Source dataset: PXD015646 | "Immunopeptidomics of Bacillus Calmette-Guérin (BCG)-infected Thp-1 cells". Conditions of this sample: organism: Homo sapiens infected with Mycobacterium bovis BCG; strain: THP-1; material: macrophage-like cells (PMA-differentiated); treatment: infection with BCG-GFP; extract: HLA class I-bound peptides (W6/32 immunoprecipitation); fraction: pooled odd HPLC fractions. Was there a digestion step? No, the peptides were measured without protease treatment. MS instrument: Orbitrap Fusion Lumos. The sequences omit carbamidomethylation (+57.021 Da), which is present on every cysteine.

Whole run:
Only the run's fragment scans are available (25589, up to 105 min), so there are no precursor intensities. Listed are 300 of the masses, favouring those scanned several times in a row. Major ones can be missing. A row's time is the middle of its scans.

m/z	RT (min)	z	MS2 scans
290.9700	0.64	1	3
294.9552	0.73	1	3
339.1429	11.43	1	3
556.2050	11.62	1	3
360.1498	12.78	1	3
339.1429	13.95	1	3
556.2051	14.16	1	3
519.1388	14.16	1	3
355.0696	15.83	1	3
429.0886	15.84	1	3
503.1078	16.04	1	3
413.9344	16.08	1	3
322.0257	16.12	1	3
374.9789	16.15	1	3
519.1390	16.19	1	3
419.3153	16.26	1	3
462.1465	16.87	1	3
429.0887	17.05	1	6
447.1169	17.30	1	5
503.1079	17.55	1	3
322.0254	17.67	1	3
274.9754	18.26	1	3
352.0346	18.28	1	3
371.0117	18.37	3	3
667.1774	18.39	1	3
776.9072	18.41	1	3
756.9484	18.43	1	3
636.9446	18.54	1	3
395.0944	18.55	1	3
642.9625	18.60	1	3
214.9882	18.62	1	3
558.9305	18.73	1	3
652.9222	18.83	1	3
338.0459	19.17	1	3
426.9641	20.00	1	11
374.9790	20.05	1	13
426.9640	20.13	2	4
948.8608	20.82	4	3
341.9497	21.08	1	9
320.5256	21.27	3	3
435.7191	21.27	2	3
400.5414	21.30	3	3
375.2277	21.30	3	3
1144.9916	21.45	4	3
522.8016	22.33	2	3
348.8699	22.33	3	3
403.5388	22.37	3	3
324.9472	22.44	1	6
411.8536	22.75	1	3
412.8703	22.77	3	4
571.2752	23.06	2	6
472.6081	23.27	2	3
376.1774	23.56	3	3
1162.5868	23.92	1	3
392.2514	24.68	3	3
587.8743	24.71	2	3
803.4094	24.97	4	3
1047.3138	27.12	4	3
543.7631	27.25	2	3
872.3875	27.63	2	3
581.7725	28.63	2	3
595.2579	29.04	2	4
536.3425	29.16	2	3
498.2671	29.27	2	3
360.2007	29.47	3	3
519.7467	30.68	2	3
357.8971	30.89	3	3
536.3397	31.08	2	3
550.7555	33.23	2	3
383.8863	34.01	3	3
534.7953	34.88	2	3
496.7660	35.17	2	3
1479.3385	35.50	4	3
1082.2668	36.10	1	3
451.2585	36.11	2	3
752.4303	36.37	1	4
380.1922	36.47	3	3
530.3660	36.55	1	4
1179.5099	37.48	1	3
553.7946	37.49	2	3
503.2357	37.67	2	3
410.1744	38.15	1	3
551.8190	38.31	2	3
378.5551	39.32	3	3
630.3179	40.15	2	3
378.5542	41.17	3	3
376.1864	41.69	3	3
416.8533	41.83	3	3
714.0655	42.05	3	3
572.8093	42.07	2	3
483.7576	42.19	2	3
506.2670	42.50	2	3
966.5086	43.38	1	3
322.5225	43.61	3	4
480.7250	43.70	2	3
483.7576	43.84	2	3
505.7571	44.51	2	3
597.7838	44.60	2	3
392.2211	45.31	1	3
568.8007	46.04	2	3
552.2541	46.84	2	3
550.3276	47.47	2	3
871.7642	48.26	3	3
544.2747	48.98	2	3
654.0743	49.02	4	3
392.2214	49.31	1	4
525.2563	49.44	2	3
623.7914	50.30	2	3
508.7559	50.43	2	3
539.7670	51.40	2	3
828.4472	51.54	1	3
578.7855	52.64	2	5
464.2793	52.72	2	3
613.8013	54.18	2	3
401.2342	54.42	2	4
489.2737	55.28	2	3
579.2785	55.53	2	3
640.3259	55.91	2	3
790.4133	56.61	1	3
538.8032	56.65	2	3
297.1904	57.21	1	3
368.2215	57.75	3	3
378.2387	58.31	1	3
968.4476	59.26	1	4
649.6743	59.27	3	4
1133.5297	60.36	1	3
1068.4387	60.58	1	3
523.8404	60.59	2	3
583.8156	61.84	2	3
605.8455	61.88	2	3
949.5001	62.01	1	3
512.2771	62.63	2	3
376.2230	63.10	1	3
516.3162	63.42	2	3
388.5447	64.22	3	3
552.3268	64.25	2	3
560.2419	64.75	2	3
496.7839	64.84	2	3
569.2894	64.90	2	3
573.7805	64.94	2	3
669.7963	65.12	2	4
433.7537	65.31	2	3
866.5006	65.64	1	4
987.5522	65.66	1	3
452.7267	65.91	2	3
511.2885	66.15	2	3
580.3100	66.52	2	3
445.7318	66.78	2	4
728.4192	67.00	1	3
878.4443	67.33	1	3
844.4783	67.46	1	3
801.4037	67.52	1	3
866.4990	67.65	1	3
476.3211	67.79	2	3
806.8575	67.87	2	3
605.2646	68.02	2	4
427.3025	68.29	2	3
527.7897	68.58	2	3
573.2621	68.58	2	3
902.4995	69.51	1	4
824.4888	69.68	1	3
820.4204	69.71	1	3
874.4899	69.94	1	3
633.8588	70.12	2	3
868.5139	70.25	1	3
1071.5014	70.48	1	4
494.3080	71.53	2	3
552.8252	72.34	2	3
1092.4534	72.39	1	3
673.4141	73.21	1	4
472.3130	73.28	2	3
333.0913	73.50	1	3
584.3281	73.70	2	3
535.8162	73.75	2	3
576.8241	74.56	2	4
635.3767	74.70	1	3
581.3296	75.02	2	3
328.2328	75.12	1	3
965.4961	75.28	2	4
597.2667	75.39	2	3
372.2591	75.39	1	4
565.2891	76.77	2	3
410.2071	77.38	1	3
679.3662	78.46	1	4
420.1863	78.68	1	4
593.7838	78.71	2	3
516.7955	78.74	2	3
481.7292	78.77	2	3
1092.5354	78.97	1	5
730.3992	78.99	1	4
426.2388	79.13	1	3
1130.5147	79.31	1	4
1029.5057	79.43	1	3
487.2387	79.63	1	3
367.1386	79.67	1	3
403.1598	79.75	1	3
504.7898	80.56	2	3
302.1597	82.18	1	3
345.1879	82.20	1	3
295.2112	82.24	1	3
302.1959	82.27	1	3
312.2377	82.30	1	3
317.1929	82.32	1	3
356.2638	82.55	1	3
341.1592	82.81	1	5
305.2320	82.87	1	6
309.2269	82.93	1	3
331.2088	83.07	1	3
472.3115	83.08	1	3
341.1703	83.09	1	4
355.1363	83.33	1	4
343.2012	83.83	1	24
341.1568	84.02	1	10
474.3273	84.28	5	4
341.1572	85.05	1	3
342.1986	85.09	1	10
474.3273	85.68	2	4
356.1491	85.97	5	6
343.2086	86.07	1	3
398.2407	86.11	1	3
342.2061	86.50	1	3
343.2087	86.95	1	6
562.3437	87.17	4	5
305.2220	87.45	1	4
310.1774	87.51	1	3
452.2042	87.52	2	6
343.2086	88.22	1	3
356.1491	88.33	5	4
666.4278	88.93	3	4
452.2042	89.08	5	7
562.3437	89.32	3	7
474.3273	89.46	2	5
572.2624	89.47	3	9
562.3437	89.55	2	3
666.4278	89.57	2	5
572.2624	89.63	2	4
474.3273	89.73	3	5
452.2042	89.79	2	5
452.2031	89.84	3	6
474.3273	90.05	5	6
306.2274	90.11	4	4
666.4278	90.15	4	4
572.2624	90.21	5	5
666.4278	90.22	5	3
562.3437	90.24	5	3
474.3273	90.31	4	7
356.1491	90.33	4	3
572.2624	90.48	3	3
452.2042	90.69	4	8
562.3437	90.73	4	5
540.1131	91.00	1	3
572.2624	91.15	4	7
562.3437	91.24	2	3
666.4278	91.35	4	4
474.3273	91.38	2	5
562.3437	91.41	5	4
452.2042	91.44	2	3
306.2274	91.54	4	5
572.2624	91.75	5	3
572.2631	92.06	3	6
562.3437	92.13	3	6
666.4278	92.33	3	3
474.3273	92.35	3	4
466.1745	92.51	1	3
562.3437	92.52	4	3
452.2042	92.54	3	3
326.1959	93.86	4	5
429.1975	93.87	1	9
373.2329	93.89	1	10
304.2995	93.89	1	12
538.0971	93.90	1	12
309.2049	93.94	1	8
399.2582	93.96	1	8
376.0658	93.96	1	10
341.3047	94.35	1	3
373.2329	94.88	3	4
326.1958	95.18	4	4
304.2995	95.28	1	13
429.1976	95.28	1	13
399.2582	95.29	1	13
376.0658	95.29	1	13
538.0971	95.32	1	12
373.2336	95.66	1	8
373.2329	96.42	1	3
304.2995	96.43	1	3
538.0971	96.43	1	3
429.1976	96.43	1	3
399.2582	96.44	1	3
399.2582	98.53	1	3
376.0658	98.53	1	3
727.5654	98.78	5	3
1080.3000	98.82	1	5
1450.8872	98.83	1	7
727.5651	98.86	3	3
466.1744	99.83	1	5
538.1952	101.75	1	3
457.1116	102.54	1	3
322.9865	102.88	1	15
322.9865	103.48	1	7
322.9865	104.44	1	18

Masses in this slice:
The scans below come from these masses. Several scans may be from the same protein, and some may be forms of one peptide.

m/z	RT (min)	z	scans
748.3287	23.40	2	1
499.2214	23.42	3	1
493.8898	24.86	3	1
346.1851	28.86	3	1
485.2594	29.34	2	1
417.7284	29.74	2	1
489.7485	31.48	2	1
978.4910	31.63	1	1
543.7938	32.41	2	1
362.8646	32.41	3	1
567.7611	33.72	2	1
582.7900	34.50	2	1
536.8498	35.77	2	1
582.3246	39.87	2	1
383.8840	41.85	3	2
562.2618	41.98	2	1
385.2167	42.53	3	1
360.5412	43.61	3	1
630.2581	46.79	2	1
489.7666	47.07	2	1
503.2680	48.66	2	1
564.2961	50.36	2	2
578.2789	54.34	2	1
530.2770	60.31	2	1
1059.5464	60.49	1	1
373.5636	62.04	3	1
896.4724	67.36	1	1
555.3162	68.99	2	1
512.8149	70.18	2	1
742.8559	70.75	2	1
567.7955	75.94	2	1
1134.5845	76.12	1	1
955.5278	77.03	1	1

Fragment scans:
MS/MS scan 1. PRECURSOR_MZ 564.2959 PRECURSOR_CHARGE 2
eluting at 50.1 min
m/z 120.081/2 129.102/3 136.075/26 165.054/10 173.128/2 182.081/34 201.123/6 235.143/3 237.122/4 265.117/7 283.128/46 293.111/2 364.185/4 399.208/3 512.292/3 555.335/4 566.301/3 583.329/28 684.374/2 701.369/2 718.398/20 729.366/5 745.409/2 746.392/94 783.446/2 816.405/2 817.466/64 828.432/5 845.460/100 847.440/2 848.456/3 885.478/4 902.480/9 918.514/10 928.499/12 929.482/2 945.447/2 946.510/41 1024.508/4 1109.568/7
Interpretation: NQRLAYVTY (near certain)
Protein: Transcription factor E2F3 (E2F3, O00716, Homo sapiens)
Matched peaks:
  182.081 y1
  283.128 y2
  885.478 y7
  399.208 b3
  512.292 b4
  583.329 b5
  746.392 b6
  845.460 b7
  946.510 b8
  265.117 y2-H2O
  364.185 y3-H2O
  566.301 b5-NH3
  729.366 b6-NH3
  828.432 b7-NH3
  928.499 b8-H2O
  929.482 b8-NH3
  555.335 a5
  718.398 a6
  817.466 a7
  918.514 a8
  173.128 int. VT-CO
  201.123 int. VT
  136.075 immonium Y

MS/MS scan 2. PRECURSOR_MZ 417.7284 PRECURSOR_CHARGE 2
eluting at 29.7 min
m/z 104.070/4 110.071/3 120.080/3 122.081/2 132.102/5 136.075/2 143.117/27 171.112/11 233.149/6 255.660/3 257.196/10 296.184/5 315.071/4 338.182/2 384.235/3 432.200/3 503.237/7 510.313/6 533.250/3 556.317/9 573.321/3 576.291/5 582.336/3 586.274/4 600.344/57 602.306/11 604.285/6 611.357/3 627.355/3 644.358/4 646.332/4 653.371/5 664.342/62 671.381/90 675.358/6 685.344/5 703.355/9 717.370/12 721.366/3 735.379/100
Interpretation: VAGRAM[Oxidation]TL (near certain)
Protein: Transforming acidic coiled-coil-containing protein 3 (TACC3, Q9Y6A5, Homo sapiens)
Matched peaks:
  132.102 y1
  233.149 y2
  664.342 y6
  735.379 y7
  171.112 b2
  384.235 b4
  602.306 b6
  703.355 b7
  600.344 y6-CH4SO
  646.332 y6-H2O
  671.381 y7-CH4SO
  717.370 y7-H2O
  685.344 b7-H2O
  143.117 a2
  675.358 a7
  432.200 int. GRAM[Oxidation]

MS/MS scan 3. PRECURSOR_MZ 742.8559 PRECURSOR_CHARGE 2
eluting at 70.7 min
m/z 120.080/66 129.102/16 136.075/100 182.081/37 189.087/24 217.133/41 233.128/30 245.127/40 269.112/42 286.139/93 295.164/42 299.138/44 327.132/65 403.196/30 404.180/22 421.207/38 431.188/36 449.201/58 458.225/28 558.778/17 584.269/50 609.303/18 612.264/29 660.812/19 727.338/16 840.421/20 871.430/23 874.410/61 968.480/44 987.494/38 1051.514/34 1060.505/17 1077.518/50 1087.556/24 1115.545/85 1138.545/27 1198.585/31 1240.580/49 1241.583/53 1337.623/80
Interpretation: FPYSLEHLQTSY (near certain)
Protein: Leucine-rich repeat protein 1 (LRR1, Q96L50, Homo sapiens)
Matched peaks:
  182.081 y1
  269.112 y2
  1077.518 y9
  1240.580 y10
  1337.623 y11
  245.127 b2
  874.410 b7
  987.494 b8
  1115.545 b9
  660.812 y11-NH3²⁺
  1198.585 b10-H2O
  217.133 a2
  1087.556 a9
  189.087 int. TS
  727.338 int. PYSLEH
  120.080 immonium F
  136.075 immonium Y
  1241.583 y10 M+1

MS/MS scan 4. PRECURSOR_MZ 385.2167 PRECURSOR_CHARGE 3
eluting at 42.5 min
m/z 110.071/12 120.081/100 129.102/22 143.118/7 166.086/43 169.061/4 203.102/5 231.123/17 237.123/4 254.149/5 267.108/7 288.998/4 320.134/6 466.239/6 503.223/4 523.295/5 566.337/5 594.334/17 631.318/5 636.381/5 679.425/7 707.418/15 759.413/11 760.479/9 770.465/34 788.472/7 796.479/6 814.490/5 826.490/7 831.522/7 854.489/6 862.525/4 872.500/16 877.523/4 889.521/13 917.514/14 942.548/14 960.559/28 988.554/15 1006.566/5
Interpretation: [Gln->pyro-Glu]-QGLLKKHEAF (near certain)
Protein: Spectrin alpha chain, non-erythrocytic 1 (SPTAN1, Q13813, Homo sapiens)
Matched peaks:
  166.086 y1
  237.123 y2
  503.223 y4
  631.318 y5
  759.413 y6
  872.500 y7
  169.061 b2
  788.472 b7
  917.514 b8
  988.554 b9
  854.489 y7-H2O
  770.465 b7-H2O
  254.149 a3
  760.479 a7
  889.521 a8
  960.559 a9
  267.108 int. HE
  466.239 int. KHEA
  523.295 int. KKHE
  110.071 immonium H
  120.081 immonium F

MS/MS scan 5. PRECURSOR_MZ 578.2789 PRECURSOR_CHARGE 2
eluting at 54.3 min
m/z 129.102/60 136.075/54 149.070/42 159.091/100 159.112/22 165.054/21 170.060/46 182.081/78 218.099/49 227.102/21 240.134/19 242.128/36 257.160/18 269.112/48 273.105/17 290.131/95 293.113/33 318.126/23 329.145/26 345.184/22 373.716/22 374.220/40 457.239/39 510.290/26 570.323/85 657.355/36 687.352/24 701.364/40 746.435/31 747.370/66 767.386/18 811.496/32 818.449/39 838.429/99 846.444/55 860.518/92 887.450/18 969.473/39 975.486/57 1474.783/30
Interpretation: WMAEQKISY (near certain)
Protein: Corepressor interacting with RBPJ 1 (CIR1, Q86X95, Homo sapiens)
Matched peaks:
  182.081 y1
  269.112 y2
  510.290 y4
  767.386 y6
  838.429 y7
  969.473 y8
  318.126 b2
  887.450 b7
  290.131 a2
  329.145 int. AEQ
  457.239 int. AEQK
  136.075 immonium Y
  159.091 immonium W

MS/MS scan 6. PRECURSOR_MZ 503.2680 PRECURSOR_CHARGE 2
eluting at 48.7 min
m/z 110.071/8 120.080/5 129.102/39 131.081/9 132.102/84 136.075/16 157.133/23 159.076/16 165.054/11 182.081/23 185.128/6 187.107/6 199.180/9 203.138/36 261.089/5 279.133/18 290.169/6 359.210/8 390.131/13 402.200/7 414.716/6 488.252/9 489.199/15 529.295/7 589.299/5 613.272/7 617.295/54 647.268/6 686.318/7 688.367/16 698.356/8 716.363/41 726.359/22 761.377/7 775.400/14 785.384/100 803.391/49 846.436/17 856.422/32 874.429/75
Interpretation: KVMEEVSAI (near certain)
Protein: Adenomatous polyposis coli protein (APC, P25054, Homo sapiens)
Matched peaks:
  132.102 y1
  203.138 y2
  290.169 y3
  359.210 b3
  488.252 b4
  617.295 b5
  716.363 b6
  803.391 b7
  402.200 b7²⁺
  874.429 b8
  185.128 y2-H2O
  698.356 b6-H2O
  785.384 b7-H2O
  856.422 b8-H2O
  589.299 a5
  688.367 a6
  775.400 a7
  846.436 a8
  131.081 int. SA-CO
  159.076 int. SA
  187.107 int. VS
  261.089 int. ME
  390.131 int. MEE
  489.199 int. VMEE

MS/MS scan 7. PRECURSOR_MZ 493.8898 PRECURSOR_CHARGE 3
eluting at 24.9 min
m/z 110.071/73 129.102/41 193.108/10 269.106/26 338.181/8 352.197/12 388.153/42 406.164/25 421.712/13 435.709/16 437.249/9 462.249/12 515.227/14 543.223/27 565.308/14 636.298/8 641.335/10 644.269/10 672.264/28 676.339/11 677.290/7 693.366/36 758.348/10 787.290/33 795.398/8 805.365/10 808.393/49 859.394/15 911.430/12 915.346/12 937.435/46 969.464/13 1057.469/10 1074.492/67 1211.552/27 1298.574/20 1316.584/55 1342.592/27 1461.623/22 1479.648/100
Interpretation: HMHHEDQQVRY (near certain)
Protein: V-type proton ATPase subunit H (ATP6V1H, Q9UI12, Homo sapiens)
Matched peaks:
  338.181 y2
  437.249 y3
  565.308 y4
  693.366 y5
  808.393 y6
  937.435 y7
  1074.492 y8
  1211.552 y9
  1342.592 y10
  269.106 b2
  406.164 b3
  543.223 b4
  672.264 b5
  787.290 b6
  915.346 b7
  1298.574 b10
  676.339 y5-NH3
  1057.469 y8-NH3
  388.153 b3-H2O
  515.227 a4
  644.269 a5
  1479.648 parent
  110.071 immonium H
Probably mixed in: KTAM[Oxidation]STPHV (2+, m/z 494.25): y3 352.197, b6 636.298, y7 758.348, y8 859.394

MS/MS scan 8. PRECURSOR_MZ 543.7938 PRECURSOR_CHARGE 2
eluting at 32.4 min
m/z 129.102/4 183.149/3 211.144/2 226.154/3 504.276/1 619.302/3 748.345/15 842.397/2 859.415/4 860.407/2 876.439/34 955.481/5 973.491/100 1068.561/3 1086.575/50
Interpretation: LPKEDRESL (near certain)
Protein: Lysophosphatidic acid phosphatase type 6 (ACP6, Q9NPH0, Homo sapiens)
Matched peaks:
  504.276 y4
  619.302 y5
  748.345 y6
  876.439 y7
  973.491 y8
  211.144 b2
  955.481 b8
  859.415 y7-NH3
  183.149 a2
  1086.575 parent
  226.154 int. PK

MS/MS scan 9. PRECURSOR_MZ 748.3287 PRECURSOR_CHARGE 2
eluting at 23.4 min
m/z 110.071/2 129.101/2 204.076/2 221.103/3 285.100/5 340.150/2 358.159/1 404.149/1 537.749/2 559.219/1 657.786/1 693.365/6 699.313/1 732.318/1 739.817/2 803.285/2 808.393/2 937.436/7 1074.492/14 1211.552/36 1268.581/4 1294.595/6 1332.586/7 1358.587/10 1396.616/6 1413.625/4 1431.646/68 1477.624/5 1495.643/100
Against scan 7, the neutral mass is about 16.00 Da heavier. Recurring here: scan 7's y5, y6, y7, y8 and y9. Shifted by that mass: that scan's b2 to 285.100, b4 to 559.219, b6 to 803.285, y10 to 1358.587.
Interpretation: HM[Oxidation]HHEDQQVRY (near certain)
Protein: V-type proton ATPase subunit H (ATP6V1H, Q9UI12, Homo sapiens)
Matched peaks:
  693.365 y5
  808.393 y6
  937.436 y7
  1074.492 y8
  537.749 y8²⁺
  1211.552 y9
  1358.587 y10
  285.100 b2
  559.219 b4
  803.285 b6
  657.786 b10²⁺
  1294.595 y10-CH4SO
  221.103 b2-CH4SO
  358.159 b3-CH4SO
  404.149 b3-H2O
  739.817 parent-NH3²⁺
  1495.643 parent
  110.071 immonium H

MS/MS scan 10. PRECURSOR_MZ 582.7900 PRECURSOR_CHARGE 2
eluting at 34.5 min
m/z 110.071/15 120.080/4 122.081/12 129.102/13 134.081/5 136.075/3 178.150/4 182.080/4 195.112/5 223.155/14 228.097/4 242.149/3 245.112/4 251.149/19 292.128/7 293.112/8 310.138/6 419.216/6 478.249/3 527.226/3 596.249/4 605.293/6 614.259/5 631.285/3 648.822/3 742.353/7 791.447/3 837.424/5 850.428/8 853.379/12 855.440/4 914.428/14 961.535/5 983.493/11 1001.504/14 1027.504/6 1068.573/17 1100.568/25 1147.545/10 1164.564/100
Interpretation: HLM[Oxidation]ESKLQY (near certain)
Protein: Ubiquitin carboxyl-terminal hydrolase 24 (USP24, Q9UPU5, Homo sapiens)
Matched peaks:
  182.080 y1
  310.138 y2
  914.428 y7
  1027.504 y8
  251.149 b2
  527.226 b4
  614.259 b5
  742.353 b6
  855.440 b7
  983.493 b8
  292.128 y2-H2O
  293.112 y2-NH3
  850.428 y7-CH4SO
  596.249 b5-H2O
  837.424 b7-H2O
  419.216 b7-H2O²⁺
  223.155 a2
  1164.564 parent
  110.071 immonium H
  136.075 immonium Y

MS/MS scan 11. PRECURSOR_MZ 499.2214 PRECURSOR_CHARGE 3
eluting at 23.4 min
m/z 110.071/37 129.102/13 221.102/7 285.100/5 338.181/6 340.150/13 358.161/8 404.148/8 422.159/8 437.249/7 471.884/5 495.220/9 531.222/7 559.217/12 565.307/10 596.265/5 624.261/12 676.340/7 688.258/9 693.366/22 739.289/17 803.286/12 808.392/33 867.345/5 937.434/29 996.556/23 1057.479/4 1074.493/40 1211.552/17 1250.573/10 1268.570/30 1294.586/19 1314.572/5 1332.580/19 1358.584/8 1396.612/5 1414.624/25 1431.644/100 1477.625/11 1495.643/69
The same neutral mass as scan 9, at another charge and at about the same time. The peaks in common include scan 9's b4, b6, y5, y6, y7, y8, y9 and y10.
Interpretation: HM[Oxidation]HHEDQQVRY (near certain)
Protein: V-type proton ATPase subunit H (ATP6V1H, Q9UI12, Homo sapiens)
Matched peaks:
  338.181 y2
  437.249 y3
  565.307 y4
  693.366 y5
  808.392 y6
  937.434 y7
  1074.493 y8
  1211.552 y9
  1358.584 y10
  285.100 b2
  422.159 b3
  559.217 b4
  688.258 b5
  803.286 b6
  1314.572 b10
  676.340 y5-NH3
  1294.586 y10-CH4SO
  221.102 b2-CH4SO
  358.161 b3-CH4SO
  404.148 b3-H2O
  495.220 b4-CH4SO
  624.261 b5-CH4SO
  739.289 b6-CH4SO
  867.345 b7-CH4SO
  1250.573 b10-CH4SO
  531.222 a4
  1495.643 parent
  110.071 immonium H

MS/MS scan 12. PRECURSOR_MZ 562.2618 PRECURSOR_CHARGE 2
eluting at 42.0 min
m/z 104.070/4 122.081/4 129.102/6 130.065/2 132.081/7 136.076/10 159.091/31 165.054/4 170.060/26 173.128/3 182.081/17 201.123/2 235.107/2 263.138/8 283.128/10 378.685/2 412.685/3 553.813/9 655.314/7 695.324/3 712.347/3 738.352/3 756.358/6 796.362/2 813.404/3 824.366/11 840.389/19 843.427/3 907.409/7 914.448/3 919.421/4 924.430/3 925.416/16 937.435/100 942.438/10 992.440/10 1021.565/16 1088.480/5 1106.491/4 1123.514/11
Interpretation: WPNRGTETY (near certain)
Protein: Receptor-type tyrosine-protein phosphatase S (PTPRS, Q13332, Homo sapiens)
Matched peaks:
  182.081 y1
  283.128 y2
  840.389 y7
  937.435 y8
  712.347 b6
  942.438 b8
  919.421 y8-H2O
  695.324 b6-NH3
  824.366 b7-NH3
  412.685 b7-NH3²⁺
  924.430 b8-H2O
  925.416 b8-NH3
  914.448 a8
  1123.514 parent
  655.314 int. PNRGTE
  136.076 immonium Y
  159.091 immonium W

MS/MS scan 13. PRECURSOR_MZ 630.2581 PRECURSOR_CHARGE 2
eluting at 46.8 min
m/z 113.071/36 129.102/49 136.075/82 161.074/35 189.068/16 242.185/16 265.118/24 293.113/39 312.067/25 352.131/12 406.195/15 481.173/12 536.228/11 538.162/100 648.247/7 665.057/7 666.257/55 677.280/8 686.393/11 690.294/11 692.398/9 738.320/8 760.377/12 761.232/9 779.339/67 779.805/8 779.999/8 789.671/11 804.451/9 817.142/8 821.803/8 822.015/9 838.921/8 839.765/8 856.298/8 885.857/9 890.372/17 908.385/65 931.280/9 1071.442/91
Interpretation: no confident match

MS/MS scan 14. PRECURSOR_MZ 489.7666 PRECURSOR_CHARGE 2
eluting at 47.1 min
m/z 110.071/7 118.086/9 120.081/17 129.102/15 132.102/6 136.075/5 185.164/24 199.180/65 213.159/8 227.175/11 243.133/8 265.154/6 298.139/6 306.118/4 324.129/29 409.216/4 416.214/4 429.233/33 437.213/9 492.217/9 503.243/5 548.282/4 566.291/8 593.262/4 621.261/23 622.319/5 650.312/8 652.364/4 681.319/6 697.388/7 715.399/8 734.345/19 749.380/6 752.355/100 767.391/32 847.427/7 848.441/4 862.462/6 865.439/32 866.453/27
Interpretation: IIADHPAEL (near certain)
Protein: Runt-related transcription factor 2 (RUNX2, Q13950, Homo sapiens)
Matched peaks:
  132.102 y1
  429.233 y4
  566.291 y5
  681.319 y6
  752.355 y7
  865.439 y8
  227.175 b2
  847.427 b8
  243.133 y2-H2O
  548.282 y5-H2O
  734.345 y7-H2O
  199.180 a2
  298.139 int. PAE
  324.129 int. ADH
  437.213 int. IADH
  110.071 immonium H

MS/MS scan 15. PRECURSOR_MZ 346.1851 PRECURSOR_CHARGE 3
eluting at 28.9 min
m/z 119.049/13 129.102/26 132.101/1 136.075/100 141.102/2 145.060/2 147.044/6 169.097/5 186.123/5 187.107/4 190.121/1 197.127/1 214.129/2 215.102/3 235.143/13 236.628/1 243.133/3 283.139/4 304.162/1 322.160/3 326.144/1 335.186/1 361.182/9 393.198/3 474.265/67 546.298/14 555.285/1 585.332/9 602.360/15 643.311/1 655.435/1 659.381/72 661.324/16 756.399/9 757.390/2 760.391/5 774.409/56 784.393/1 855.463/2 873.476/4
Interpretation: YVDGKGREL (near certain)
Protein: Spectrin alpha chain, non-erythrocytic 1 (SPTAN1, Q13813, Homo sapiens)
Matched peaks:
  132.101 y1
  474.265 y4
  602.360 y5
  659.381 y6
  774.409 y7
  873.476 y8
  243.133 y2-H2O
  585.332 y5-NH3
  756.399 y7-H2O
  855.463 y8-H2O
  235.143 a2
  186.123 int. GK
  187.107 int. VD-CO
  214.129 int. GR
  215.102 int. VD
  136.075 immonium Y

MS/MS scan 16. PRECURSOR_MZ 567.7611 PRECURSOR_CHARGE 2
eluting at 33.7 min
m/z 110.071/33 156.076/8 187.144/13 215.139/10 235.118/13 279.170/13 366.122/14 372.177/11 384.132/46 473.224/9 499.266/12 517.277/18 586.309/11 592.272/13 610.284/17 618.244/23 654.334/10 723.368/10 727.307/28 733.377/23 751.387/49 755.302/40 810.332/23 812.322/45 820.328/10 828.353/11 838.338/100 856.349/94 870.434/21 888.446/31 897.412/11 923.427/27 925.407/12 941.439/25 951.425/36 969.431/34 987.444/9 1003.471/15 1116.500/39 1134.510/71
Interpretation: MDHPHHTLF (near certain)
Protein: Serine-protein kinase ATM (ATM, Q13315, Homo sapiens)
Matched peaks:
  279.170 y2
  517.277 y4
  654.334 y5
  751.387 y6
  888.446 y7
  1003.471 y8
  384.132 b3
  618.244 b5
  755.302 b6
  856.349 b7
  969.431 b8
  499.266 y4-H2O
  733.377 y6-H2O
  870.434 y7-H2O
  366.122 b3-H2O
  838.338 b7-H2O
  951.425 b8-H2O
  727.307 a6
  828.353 a7
  941.439 a8
  1134.510 parent
  187.144 int. TL-CO
  215.139 int. TL
  235.118 int. HP
  372.177 int. HPH
  473.224 int. PHHT
  586.309 int. PHHTL
  110.071 immonium H

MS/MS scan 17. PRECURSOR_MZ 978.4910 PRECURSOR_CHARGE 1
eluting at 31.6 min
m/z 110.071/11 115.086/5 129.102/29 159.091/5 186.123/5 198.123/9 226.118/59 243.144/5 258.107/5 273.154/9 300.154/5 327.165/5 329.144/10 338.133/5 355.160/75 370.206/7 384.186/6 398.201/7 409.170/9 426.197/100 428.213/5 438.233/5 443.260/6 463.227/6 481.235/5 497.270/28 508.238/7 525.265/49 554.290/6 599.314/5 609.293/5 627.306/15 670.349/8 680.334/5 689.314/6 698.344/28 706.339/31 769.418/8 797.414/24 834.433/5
Interpretation: SGKPQEAVY (near certain)
Protein: Ras GTPase-activating protein-binding protein 2 (G3BP2, Q9UN86, Homo sapiens)
Matched peaks:
  481.235 y4
  609.293 y5
  706.339 y6
  834.433 y7
  273.154 b3
  370.206 b4
  627.306 b6
  698.344 b7
  797.414 b8
  689.314 y6-NH3
  680.334 b7-H2O
  599.314 a6
  670.349 a7
  769.418 a8
  300.154 int. EAV
  329.144 int. QEA
  355.160 int. PQE
  426.197 int. PQEA
  428.213 int. QEAV
  525.265 int. PQEAV

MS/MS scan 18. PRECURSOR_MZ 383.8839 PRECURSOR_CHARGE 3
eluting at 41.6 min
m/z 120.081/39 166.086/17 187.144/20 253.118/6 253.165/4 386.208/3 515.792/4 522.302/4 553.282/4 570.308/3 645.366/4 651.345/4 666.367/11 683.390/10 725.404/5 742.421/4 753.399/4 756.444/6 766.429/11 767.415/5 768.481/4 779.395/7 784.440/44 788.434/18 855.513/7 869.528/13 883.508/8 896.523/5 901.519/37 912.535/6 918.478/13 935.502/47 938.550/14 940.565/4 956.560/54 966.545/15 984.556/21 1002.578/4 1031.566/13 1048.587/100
Interpretation: TLRQERLSF (near certain)
Protein: Plectin (PLEC, Q15149, Homo sapiens)
Matched peaks:
  166.086 y1
  253.118 y2
  522.302 y4
  651.345 y5
  779.395 y6
  935.502 y7
  1048.587 y8
  784.440 b6
  984.556 b8
  918.478 y7-NH3
  1031.566 y8-NH3
  515.792 y8-H2O²⁺
  766.429 b6-H2O
  767.415 b6-NH3
  966.545 b8-H2O
  187.144 a2
  756.444 a6
  956.560 a8
  570.308 int. RQER
  120.081 immonium F

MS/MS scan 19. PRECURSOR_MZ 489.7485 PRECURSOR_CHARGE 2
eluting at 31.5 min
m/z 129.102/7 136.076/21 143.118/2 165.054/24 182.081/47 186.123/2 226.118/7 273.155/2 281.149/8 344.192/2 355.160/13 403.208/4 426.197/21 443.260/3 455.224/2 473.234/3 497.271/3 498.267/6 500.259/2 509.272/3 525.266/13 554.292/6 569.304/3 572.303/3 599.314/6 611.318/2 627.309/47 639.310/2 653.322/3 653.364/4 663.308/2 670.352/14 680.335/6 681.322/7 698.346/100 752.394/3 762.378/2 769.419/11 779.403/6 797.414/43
Same neutral mass as scan 17, in a different charge state and at about the same time. Recurring here: scan 17's b3, b6, b7 and b8.
Interpretation: SGKPQEAVY (near certain)
Protein: Ras GTPase-activating protein-binding protein 2 (G3BP2, Q9UN86, Homo sapiens)
Matched peaks:
  182.081 y1
  281.149 y2
  273.155 b3
  498.267 b5
  627.309 b6
  698.346 b7
  797.414 b8
  680.335 b7-H2O
  681.322 b7-NH3
  779.403 b8-H2O
  599.314 a6
  670.352 a7
  769.419 a8
  186.123 int. GK
  226.118 int. PQ
  355.160 int. PQE
  426.197 int. PQEA
  525.266 int. PQEAV
  136.076 immonium Y

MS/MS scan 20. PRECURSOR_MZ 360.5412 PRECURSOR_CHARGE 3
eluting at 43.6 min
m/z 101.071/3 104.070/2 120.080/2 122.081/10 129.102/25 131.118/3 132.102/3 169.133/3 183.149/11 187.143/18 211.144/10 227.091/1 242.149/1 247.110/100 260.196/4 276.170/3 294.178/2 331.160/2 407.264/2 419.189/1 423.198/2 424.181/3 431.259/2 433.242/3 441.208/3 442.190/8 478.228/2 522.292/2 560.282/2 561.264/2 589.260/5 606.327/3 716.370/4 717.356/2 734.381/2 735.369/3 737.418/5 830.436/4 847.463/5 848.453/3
Interpretation: TLQSKDFKL (near certain)
Protein: Filamin A-interacting protein 1-like (FILIP1L, Q4L180, Homo sapiens)
Matched peaks:
  132.102 y1
  260.196 y2
  407.264 y3
  522.292 y4
  737.418 y6
  433.242 y7²⁺
  847.463 y7-H2O
  848.453 y7-NH3
  187.143 a2
  101.071 immonium Q
  120.080 immonium F

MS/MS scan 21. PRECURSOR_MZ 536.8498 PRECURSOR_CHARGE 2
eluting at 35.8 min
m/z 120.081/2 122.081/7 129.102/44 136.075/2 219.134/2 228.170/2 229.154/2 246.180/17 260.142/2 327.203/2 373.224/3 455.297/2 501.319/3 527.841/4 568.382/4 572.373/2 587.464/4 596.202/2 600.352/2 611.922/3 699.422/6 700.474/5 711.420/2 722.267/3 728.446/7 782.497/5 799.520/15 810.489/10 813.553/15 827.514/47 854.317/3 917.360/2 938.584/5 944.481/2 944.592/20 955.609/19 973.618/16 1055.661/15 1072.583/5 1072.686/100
Interpretation: KMLKNLVKV (near certain)
Protein: Tumor necrosis factor alpha-induced protein 8-like protein 1 (TNFAIP8L1, Q8WVP5, Homo sapiens)
Matched peaks:
  246.180 y2
  572.373 y5
  700.474 y6
  813.553 y7
  944.592 y8
  260.142 b2
  373.224 b3
  501.319 b4
  728.446 b6
  827.514 b7
  955.609 b8
  228.170 y2-H2O
  229.154 y2-NH3
  711.420 b6-NH3
  810.489 b7-NH3
  938.584 b8-NH3
  799.520 a7
  527.841 parent-H2O²⁺
  1072.686 parent
  327.203 int. NLV
  455.297 int. KNLV

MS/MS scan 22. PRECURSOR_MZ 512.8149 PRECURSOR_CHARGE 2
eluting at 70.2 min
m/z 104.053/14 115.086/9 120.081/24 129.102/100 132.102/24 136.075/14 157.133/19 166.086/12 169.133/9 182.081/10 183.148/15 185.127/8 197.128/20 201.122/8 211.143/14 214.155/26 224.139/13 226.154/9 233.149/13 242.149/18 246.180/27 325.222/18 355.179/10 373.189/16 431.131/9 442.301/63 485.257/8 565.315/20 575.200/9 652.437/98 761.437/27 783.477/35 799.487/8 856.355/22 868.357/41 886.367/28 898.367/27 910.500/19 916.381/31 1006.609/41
Interpretation: QLMPLPVKV (near certain)
Protein: E3 ISG15--protein ligase HERC5 (HERC5, Q9UII4, Homo sapiens)
Matched peaks:
  246.180 y2
  442.301 y4
  652.437 y6
  783.477 y7
  242.149 b2
  373.189 b3
  224.139 b2-H2O
  355.179 b3-H2O
  565.315 b5-H2O
  761.437 b7-H2O
  214.155 a2
  325.222 int. PVK
  104.053 immonium M

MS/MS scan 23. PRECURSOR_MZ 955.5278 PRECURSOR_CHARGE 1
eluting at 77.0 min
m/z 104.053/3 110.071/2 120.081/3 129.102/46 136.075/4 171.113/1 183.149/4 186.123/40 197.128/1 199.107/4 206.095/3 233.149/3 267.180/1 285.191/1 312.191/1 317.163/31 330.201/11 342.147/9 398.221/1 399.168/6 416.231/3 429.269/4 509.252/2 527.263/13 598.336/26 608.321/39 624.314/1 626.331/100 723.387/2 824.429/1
Interpretation: [Gln->pyro-Glu]-QVMGKVPTI (near certain)
Protein: Adenylyl cyclase-associated protein 1 (CAP1, Q01518, Homo sapiens)
Matched peaks:
  233.149 y2
  330.201 y3
  429.269 y4
  342.147 b3
  399.168 b4
  527.263 b5
  626.331 b6
  723.387 b7
  824.429 b8
  312.191 y3-H2O
  509.252 b5-H2O
  608.321 b6-H2O
  598.336 a6
  171.113 int. PT-CO
  186.123 int. GK
  197.128 int. VP
  199.107 int. PT
  285.191 int. GKV
  317.163 int. MGK
  416.231 int. VMGK
  104.053 immonium M

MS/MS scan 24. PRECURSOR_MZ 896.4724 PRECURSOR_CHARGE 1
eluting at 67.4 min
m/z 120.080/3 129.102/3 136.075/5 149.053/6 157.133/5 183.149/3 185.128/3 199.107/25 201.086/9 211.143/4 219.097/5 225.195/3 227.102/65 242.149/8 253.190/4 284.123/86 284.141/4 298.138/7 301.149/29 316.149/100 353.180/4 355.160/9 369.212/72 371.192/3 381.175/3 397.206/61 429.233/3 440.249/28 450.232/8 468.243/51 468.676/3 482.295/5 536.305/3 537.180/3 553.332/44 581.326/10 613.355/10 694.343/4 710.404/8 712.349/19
Interpretation: EPGAILPAE (very likely)
Protein: Transmembrane protein 132A (TMEM132A, Q24JP5, Homo sapiens)
Matched peaks:
  219.097 y2
  316.149 y3
  429.233 y4
  613.355 y6
  227.102 b2
  284.123 b3
  355.160 b4
  468.243 b5
  581.326 b6
  201.086 y2-H2O
  298.138 y3-H2O
  450.232 b5-H2O
  199.107 a2
  440.249 a5
  553.332 a6
  157.133 int. AI-CO
  183.149 int. LP-CO
  185.128 int. AI
  211.143 int. LP
  242.149 int. GAI

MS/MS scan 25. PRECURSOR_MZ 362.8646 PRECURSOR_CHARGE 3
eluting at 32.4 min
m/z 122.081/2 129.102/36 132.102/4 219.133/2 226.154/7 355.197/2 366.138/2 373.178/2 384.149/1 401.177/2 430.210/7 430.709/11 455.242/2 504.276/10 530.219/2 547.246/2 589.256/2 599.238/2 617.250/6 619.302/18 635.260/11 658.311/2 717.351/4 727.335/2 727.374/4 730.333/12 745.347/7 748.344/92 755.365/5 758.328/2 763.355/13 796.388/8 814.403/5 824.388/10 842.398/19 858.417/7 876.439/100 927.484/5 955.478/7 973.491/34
Same neutral mass as scan 8, at another charge and at about the same time. The peaks in common include scan 8's b8, y4, y5, y6, y7 and y8.
Interpretation: LPKEDRESL (near certain)
Protein: Lysophosphatidic acid phosphatase type 6 (ACP6, Q9NPH0, Homo sapiens)
Matched peaks:
  132.102 y1
  219.133 y2
  504.276 y4
  619.302 y5
  748.344 y6
  876.439 y7
  973.491 y8
  955.478 b8
  730.333 y6-H2O
  430.210 y7-NH3²⁺
  927.484 a8
  226.154 int. PK
  355.197 int. PKE
  401.177 int. EDR
  530.219 int. EDRE
  755.365 int. PKEDRE

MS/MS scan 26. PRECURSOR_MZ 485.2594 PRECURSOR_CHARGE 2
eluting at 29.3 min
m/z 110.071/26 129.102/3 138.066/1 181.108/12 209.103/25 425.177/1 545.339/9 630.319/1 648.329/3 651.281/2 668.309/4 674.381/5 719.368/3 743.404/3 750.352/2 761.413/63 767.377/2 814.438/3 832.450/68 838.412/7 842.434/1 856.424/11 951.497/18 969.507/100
Interpretation: HASESRVAL (near certain)
Protein: RAB6A-GEF complex partner protein 2 (RGP1, Q92546, Homo sapiens)
Matched peaks:
  545.339 y5
  674.381 y6
  761.413 y7
  832.450 y8
  209.103 b2
  425.177 b4
  668.309 b6
  767.377 b7
  838.412 b8
  743.404 y7-H2O
  814.438 y8-H2O
  651.281 b6-NH3
  750.352 b7-NH3
  181.108 a2
  969.507 parent
  110.071 immonium H

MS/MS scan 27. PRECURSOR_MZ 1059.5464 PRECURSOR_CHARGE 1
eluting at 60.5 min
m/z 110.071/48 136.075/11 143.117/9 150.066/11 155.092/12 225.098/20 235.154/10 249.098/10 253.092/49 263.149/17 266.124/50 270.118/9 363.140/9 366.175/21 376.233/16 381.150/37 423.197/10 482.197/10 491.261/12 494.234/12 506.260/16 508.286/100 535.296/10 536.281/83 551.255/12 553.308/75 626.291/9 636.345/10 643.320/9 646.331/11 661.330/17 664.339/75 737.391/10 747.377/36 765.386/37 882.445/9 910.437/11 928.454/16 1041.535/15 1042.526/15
Interpretation: GLIDHQTYL (near certain)
Protein: Plectin (PLEC, Q15149, Homo sapiens)
Matched peaks:
  661.330 y5
  536.281 b5
  664.339 b6
  765.386 b7
  928.454 b8
  506.260 y4-H2O
  643.320 y5-H2O
  646.331 b6-H2O
  747.377 b7-H2O
  910.437 b8-H2O
  143.117 a2
  508.286 a5
  636.345 a6
  737.391 a7
  1041.535 parent-H2O
  1042.526 parent-NH3
  225.098 int. DH-CO
  253.092 int. DH
  266.124 int. HQ
  366.175 int. IDH
  381.150 int. DHQ
  482.197 int. DHQT
  494.234 int. IDHQ
  110.071 immonium H
  136.075 immonium Y

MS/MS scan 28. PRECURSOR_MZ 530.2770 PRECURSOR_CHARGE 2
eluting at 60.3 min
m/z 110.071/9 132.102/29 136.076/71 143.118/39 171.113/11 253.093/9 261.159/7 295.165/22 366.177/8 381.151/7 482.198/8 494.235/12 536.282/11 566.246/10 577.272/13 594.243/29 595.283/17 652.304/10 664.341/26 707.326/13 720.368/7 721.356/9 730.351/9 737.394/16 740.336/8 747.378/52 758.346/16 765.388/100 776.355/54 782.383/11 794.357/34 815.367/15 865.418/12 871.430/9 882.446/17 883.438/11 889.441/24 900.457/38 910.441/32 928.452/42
Same neutral mass as scan 27, in a different charge state and at about the same time. The peaks in common include scan 27's b5, b6, b7 and b8.
Interpretation: GLIDHQTYL (near certain)
Protein: Plectin (PLEC, Q15149, Homo sapiens)
Matched peaks:
  132.102 y1
  295.165 y2
  776.355 y6
  889.441 y7
  171.113 b2
  536.282 b5
  664.341 b6
  765.388 b7
  928.452 b8
  758.346 y6-H2O
  871.430 y7-H2O
  747.378 b7-H2O
  910.441 b8-H2O
  143.118 a2
  737.394 a7
  900.457 a8
  253.093 int. DH
  366.177 int. IDH
  381.151 int. DHQ
  482.198 int. DHQT
  494.235 int. IDHQ
  110.071 immonium H
  136.076 immonium Y

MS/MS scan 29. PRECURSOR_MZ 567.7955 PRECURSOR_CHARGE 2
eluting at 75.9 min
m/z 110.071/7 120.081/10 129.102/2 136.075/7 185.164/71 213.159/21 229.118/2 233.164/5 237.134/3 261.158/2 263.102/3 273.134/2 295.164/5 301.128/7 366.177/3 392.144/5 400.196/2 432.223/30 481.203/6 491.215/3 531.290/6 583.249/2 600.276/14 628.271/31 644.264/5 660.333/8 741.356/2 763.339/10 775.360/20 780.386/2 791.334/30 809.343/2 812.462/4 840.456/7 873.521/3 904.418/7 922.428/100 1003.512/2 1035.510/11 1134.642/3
Interpretation: VIFDEVHYL (toss-up); else VIFDEVHYI (toss-up)
Protein: Probable ATP-dependent RNA helicase DDX60-like (DDX60L, Q5H9U9, Homo sapiens) (or a close relative)
Matched peaks (best match):
  295.164 y2
  432.223 y3
  531.290 y4
  660.333 y5
  775.360 y6
  922.428 y7
  1035.510 y8
  213.159 b2
  904.418 y7-H2O
  185.164 a2
  229.118 int. EV
  233.164 int. IF-CO
  237.134 int. VH
  261.158 int. IF
  263.102 int. FD
  273.134 int. HY-CO
  301.128 int. HY
  366.177 int. EVH
  392.144 int. FDE
  400.196 int. VHY
  481.203 int. DEVH
  491.215 int. FDEV
  110.071 immonium H
  120.081 immonium F
  136.075 immonium Y

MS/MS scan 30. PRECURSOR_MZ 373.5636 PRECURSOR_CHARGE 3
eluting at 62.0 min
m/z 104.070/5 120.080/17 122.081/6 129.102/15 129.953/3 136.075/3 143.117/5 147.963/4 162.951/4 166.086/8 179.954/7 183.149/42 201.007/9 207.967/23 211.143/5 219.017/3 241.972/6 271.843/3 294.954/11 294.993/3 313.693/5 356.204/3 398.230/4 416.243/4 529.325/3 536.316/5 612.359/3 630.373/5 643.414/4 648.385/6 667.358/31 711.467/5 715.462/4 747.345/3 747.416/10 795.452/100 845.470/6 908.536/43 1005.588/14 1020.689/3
Interpretation: LPIKMRITF (near certain)
Protein: Pre-mRNA-processing factor 39 (PRPF39, Q86UA1, Homo sapiens)
Matched peaks:
  166.086 y1
  536.316 y4
  667.358 y5
  795.452 y6
  398.230 y6²⁺
  908.536 y7
  1005.588 y8
  211.143 b2
  183.149 a2
  416.243 int. KMR
  529.325 int. IKMR
  120.080 immonium F

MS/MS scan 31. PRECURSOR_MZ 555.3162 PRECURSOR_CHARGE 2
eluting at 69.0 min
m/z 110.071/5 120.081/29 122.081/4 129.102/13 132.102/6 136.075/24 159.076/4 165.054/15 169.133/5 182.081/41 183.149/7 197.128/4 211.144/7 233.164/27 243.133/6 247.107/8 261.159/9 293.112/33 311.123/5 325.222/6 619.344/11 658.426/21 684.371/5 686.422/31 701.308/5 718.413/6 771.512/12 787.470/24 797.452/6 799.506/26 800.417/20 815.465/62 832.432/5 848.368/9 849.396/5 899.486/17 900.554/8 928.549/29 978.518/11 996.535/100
Interpretation: LPVKTFLEY (near certain)
Protein: Rab3 GTPase-activating protein non-catalytic subunit (RAB3GAP2, Q9H2M9, Homo sapiens)
Matched peaks:
  182.081 y1
  311.123 y2
  800.417 y6
  899.486 y7
  996.535 y8
  211.144 b2
  686.422 b6
  799.506 b7
  928.549 b8
  293.112 y2-H2O
  183.149 a2
  658.426 a6
  771.512 a7
  900.554 a8
  169.133 int. PV-CO
  197.128 int. PV
  233.164 int. FL-CO
  243.133 int. LE
  261.159 int. FL
  325.222 int. PVK
  120.081 immonium F
  136.075 immonium Y

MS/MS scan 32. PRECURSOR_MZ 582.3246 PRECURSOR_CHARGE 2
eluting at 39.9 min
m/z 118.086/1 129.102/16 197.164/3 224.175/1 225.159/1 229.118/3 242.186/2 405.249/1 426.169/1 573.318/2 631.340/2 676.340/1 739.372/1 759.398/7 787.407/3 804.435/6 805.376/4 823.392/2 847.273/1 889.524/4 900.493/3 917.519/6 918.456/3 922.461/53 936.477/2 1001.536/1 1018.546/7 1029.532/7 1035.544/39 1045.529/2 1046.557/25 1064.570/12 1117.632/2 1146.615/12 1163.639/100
Interpretation: KLYQRDLEV (near certain)
Protein: RAD51-associated protein 1 (RAD51AP1, Q96B01, Homo sapiens)
Matched peaks:
  118.086 y1
  631.340 y5
  759.398 y6
  922.461 y7
  1035.544 y8
  242.186 b2
  405.249 b3
  804.435 b6
  917.519 b7
  1046.557 b8
  229.118 y2-H2O
  224.175 b2-H2O
  225.159 b2-NH3
  787.407 b6-NH3
  900.493 b7-NH3
  1029.532 b8-NH3
  889.524 a7
  573.318 parent-H2O²⁺
  1163.639 parent

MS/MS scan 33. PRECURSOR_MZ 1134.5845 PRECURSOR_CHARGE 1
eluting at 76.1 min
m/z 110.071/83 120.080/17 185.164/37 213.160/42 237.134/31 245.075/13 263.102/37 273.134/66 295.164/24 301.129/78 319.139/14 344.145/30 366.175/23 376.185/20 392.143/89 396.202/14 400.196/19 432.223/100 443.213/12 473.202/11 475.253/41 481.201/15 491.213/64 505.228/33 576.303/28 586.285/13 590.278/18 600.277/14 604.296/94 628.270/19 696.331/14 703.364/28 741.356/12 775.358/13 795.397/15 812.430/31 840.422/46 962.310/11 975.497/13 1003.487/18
Interpretation: VIFDEVHYL (toss-up); else VIFDEVHYI (toss-up)
Protein: Probable ATP-dependent RNA helicase DDX60-like (DDX60L, Q5H9U9, Homo sapiens) (or a close relative)
Matched peaks (best match):
  295.164 y2
  432.223 y3
  775.358 y6
  213.160 b2
  475.253 b4
  604.296 b5
  703.364 b6
  840.422 b7
  1003.487 b8
  586.285 b5-H2O
  185.164 a2
  576.303 a5
  812.430 a7
  975.497 a8
  237.134 int. VH
  245.075 int. DE
  263.102 int. FD
  273.134 int. HY-CO
  301.129 int. HY
  344.145 int. DEV
  366.175 int. EVH
  376.185 int. IFD
  392.143 int. FDE
  400.196 int. VHY
  481.201 int. DEVH
  491.213 int. FDEV
  505.228 int. IFDE
  110.071 immonium H
  120.080 immonium F

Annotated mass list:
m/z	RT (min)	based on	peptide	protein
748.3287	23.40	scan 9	HM[Oxidation]HHEDQQVRY	ATP6V1H
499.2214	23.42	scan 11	HM[Oxidation]HHEDQQVRY	ATP6V1H
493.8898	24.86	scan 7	HMHHEDQQVRY	ATP6V1H
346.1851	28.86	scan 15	YVDGKGREL	SPTAN1
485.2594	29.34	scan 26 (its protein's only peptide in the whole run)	HASESRVAL	RGP1 (rests on one peptide)
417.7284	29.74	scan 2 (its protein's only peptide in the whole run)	VAGRAM[Oxidation]TL	TACC3 (rests on one peptide)
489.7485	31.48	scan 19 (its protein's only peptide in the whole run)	SGKPQEAVY	G3BP2 (rests on one peptide)
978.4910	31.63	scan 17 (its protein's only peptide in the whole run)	SGKPQEAVY	G3BP2 (rests on one peptide)
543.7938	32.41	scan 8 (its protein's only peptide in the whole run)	LPKEDRESL	ACP6 (rests on one peptide)
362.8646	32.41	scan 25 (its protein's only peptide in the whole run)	LPKEDRESL	ACP6 (rests on one peptide)
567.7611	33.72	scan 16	MDHPHHTLF	ATM
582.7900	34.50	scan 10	HLM[Oxidation]ESKLQY	USP24
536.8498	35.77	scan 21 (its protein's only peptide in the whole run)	KMLKNLVKV	TNFAIP8L1 (rests on one peptide)
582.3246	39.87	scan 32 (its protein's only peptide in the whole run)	KLYQRDLEV	RAD51AP1 (rests on one peptide)
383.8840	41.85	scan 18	TLRQERLSF	PLEC
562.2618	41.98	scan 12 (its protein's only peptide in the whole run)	WPNRGTETY	PTPRS (rests on one peptide)
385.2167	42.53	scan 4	[Gln->pyro-Glu]-QGLLKKHEAF	SPTAN1
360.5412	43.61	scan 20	TLQSKDFKL	FILIP1L
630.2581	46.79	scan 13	unlabelled	-
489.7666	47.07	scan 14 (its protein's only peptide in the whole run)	IIADHPAEL	RUNX2 (rests on one peptide)
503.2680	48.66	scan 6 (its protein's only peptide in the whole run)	KVMEEVSAI	APC (rests on one peptide)
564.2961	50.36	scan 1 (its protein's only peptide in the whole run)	NQRLAYVTY	E2F3 (rests on one peptide)
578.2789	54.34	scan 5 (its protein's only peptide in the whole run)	WMAEQKISY	CIR1 (rests on one peptide)
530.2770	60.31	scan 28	GLIDHQTYL	PLEC
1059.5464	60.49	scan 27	GLIDHQTYL	PLEC
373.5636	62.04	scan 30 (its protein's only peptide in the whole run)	LPIKMRITF	PRPF39 (rests on one peptide)
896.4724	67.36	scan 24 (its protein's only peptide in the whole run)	EPGAILPAE	TMEM132A (rests on one peptide)
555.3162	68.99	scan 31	LPVKTFLEY	RAB3GAP2
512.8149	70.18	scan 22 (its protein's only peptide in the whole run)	QLMPLPVKV	HERC5 (rests on one peptide)
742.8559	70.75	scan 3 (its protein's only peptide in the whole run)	FPYSLEHLQTSY	LRR1 (rests on one peptide)
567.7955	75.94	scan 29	VIFDEVHYL (I or L uncertain)	DDX60L (or a close relative)
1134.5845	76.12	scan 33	VIFDEVHYL (I or L uncertain)	DDX60L (or a close relative)
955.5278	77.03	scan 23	[Gln->pyro-Glu]-QVMGKVPTI	CAP1

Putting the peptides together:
- Scans 4 and 15: 2 peptides of Spectrin alpha chain, non-erythrocytic 1 (SPTAN1, Q13813, Homo sapiens). These scans cover residues 1906-1915 and 2448-2456 of its 2472 residues.
- Scans 18, 27 and 28: 2 peptides of Plectin (PLEC, Q15149, Homo sapiens). These scans cover residues 3434-3442 and 4298-4306 of its 4684 residues.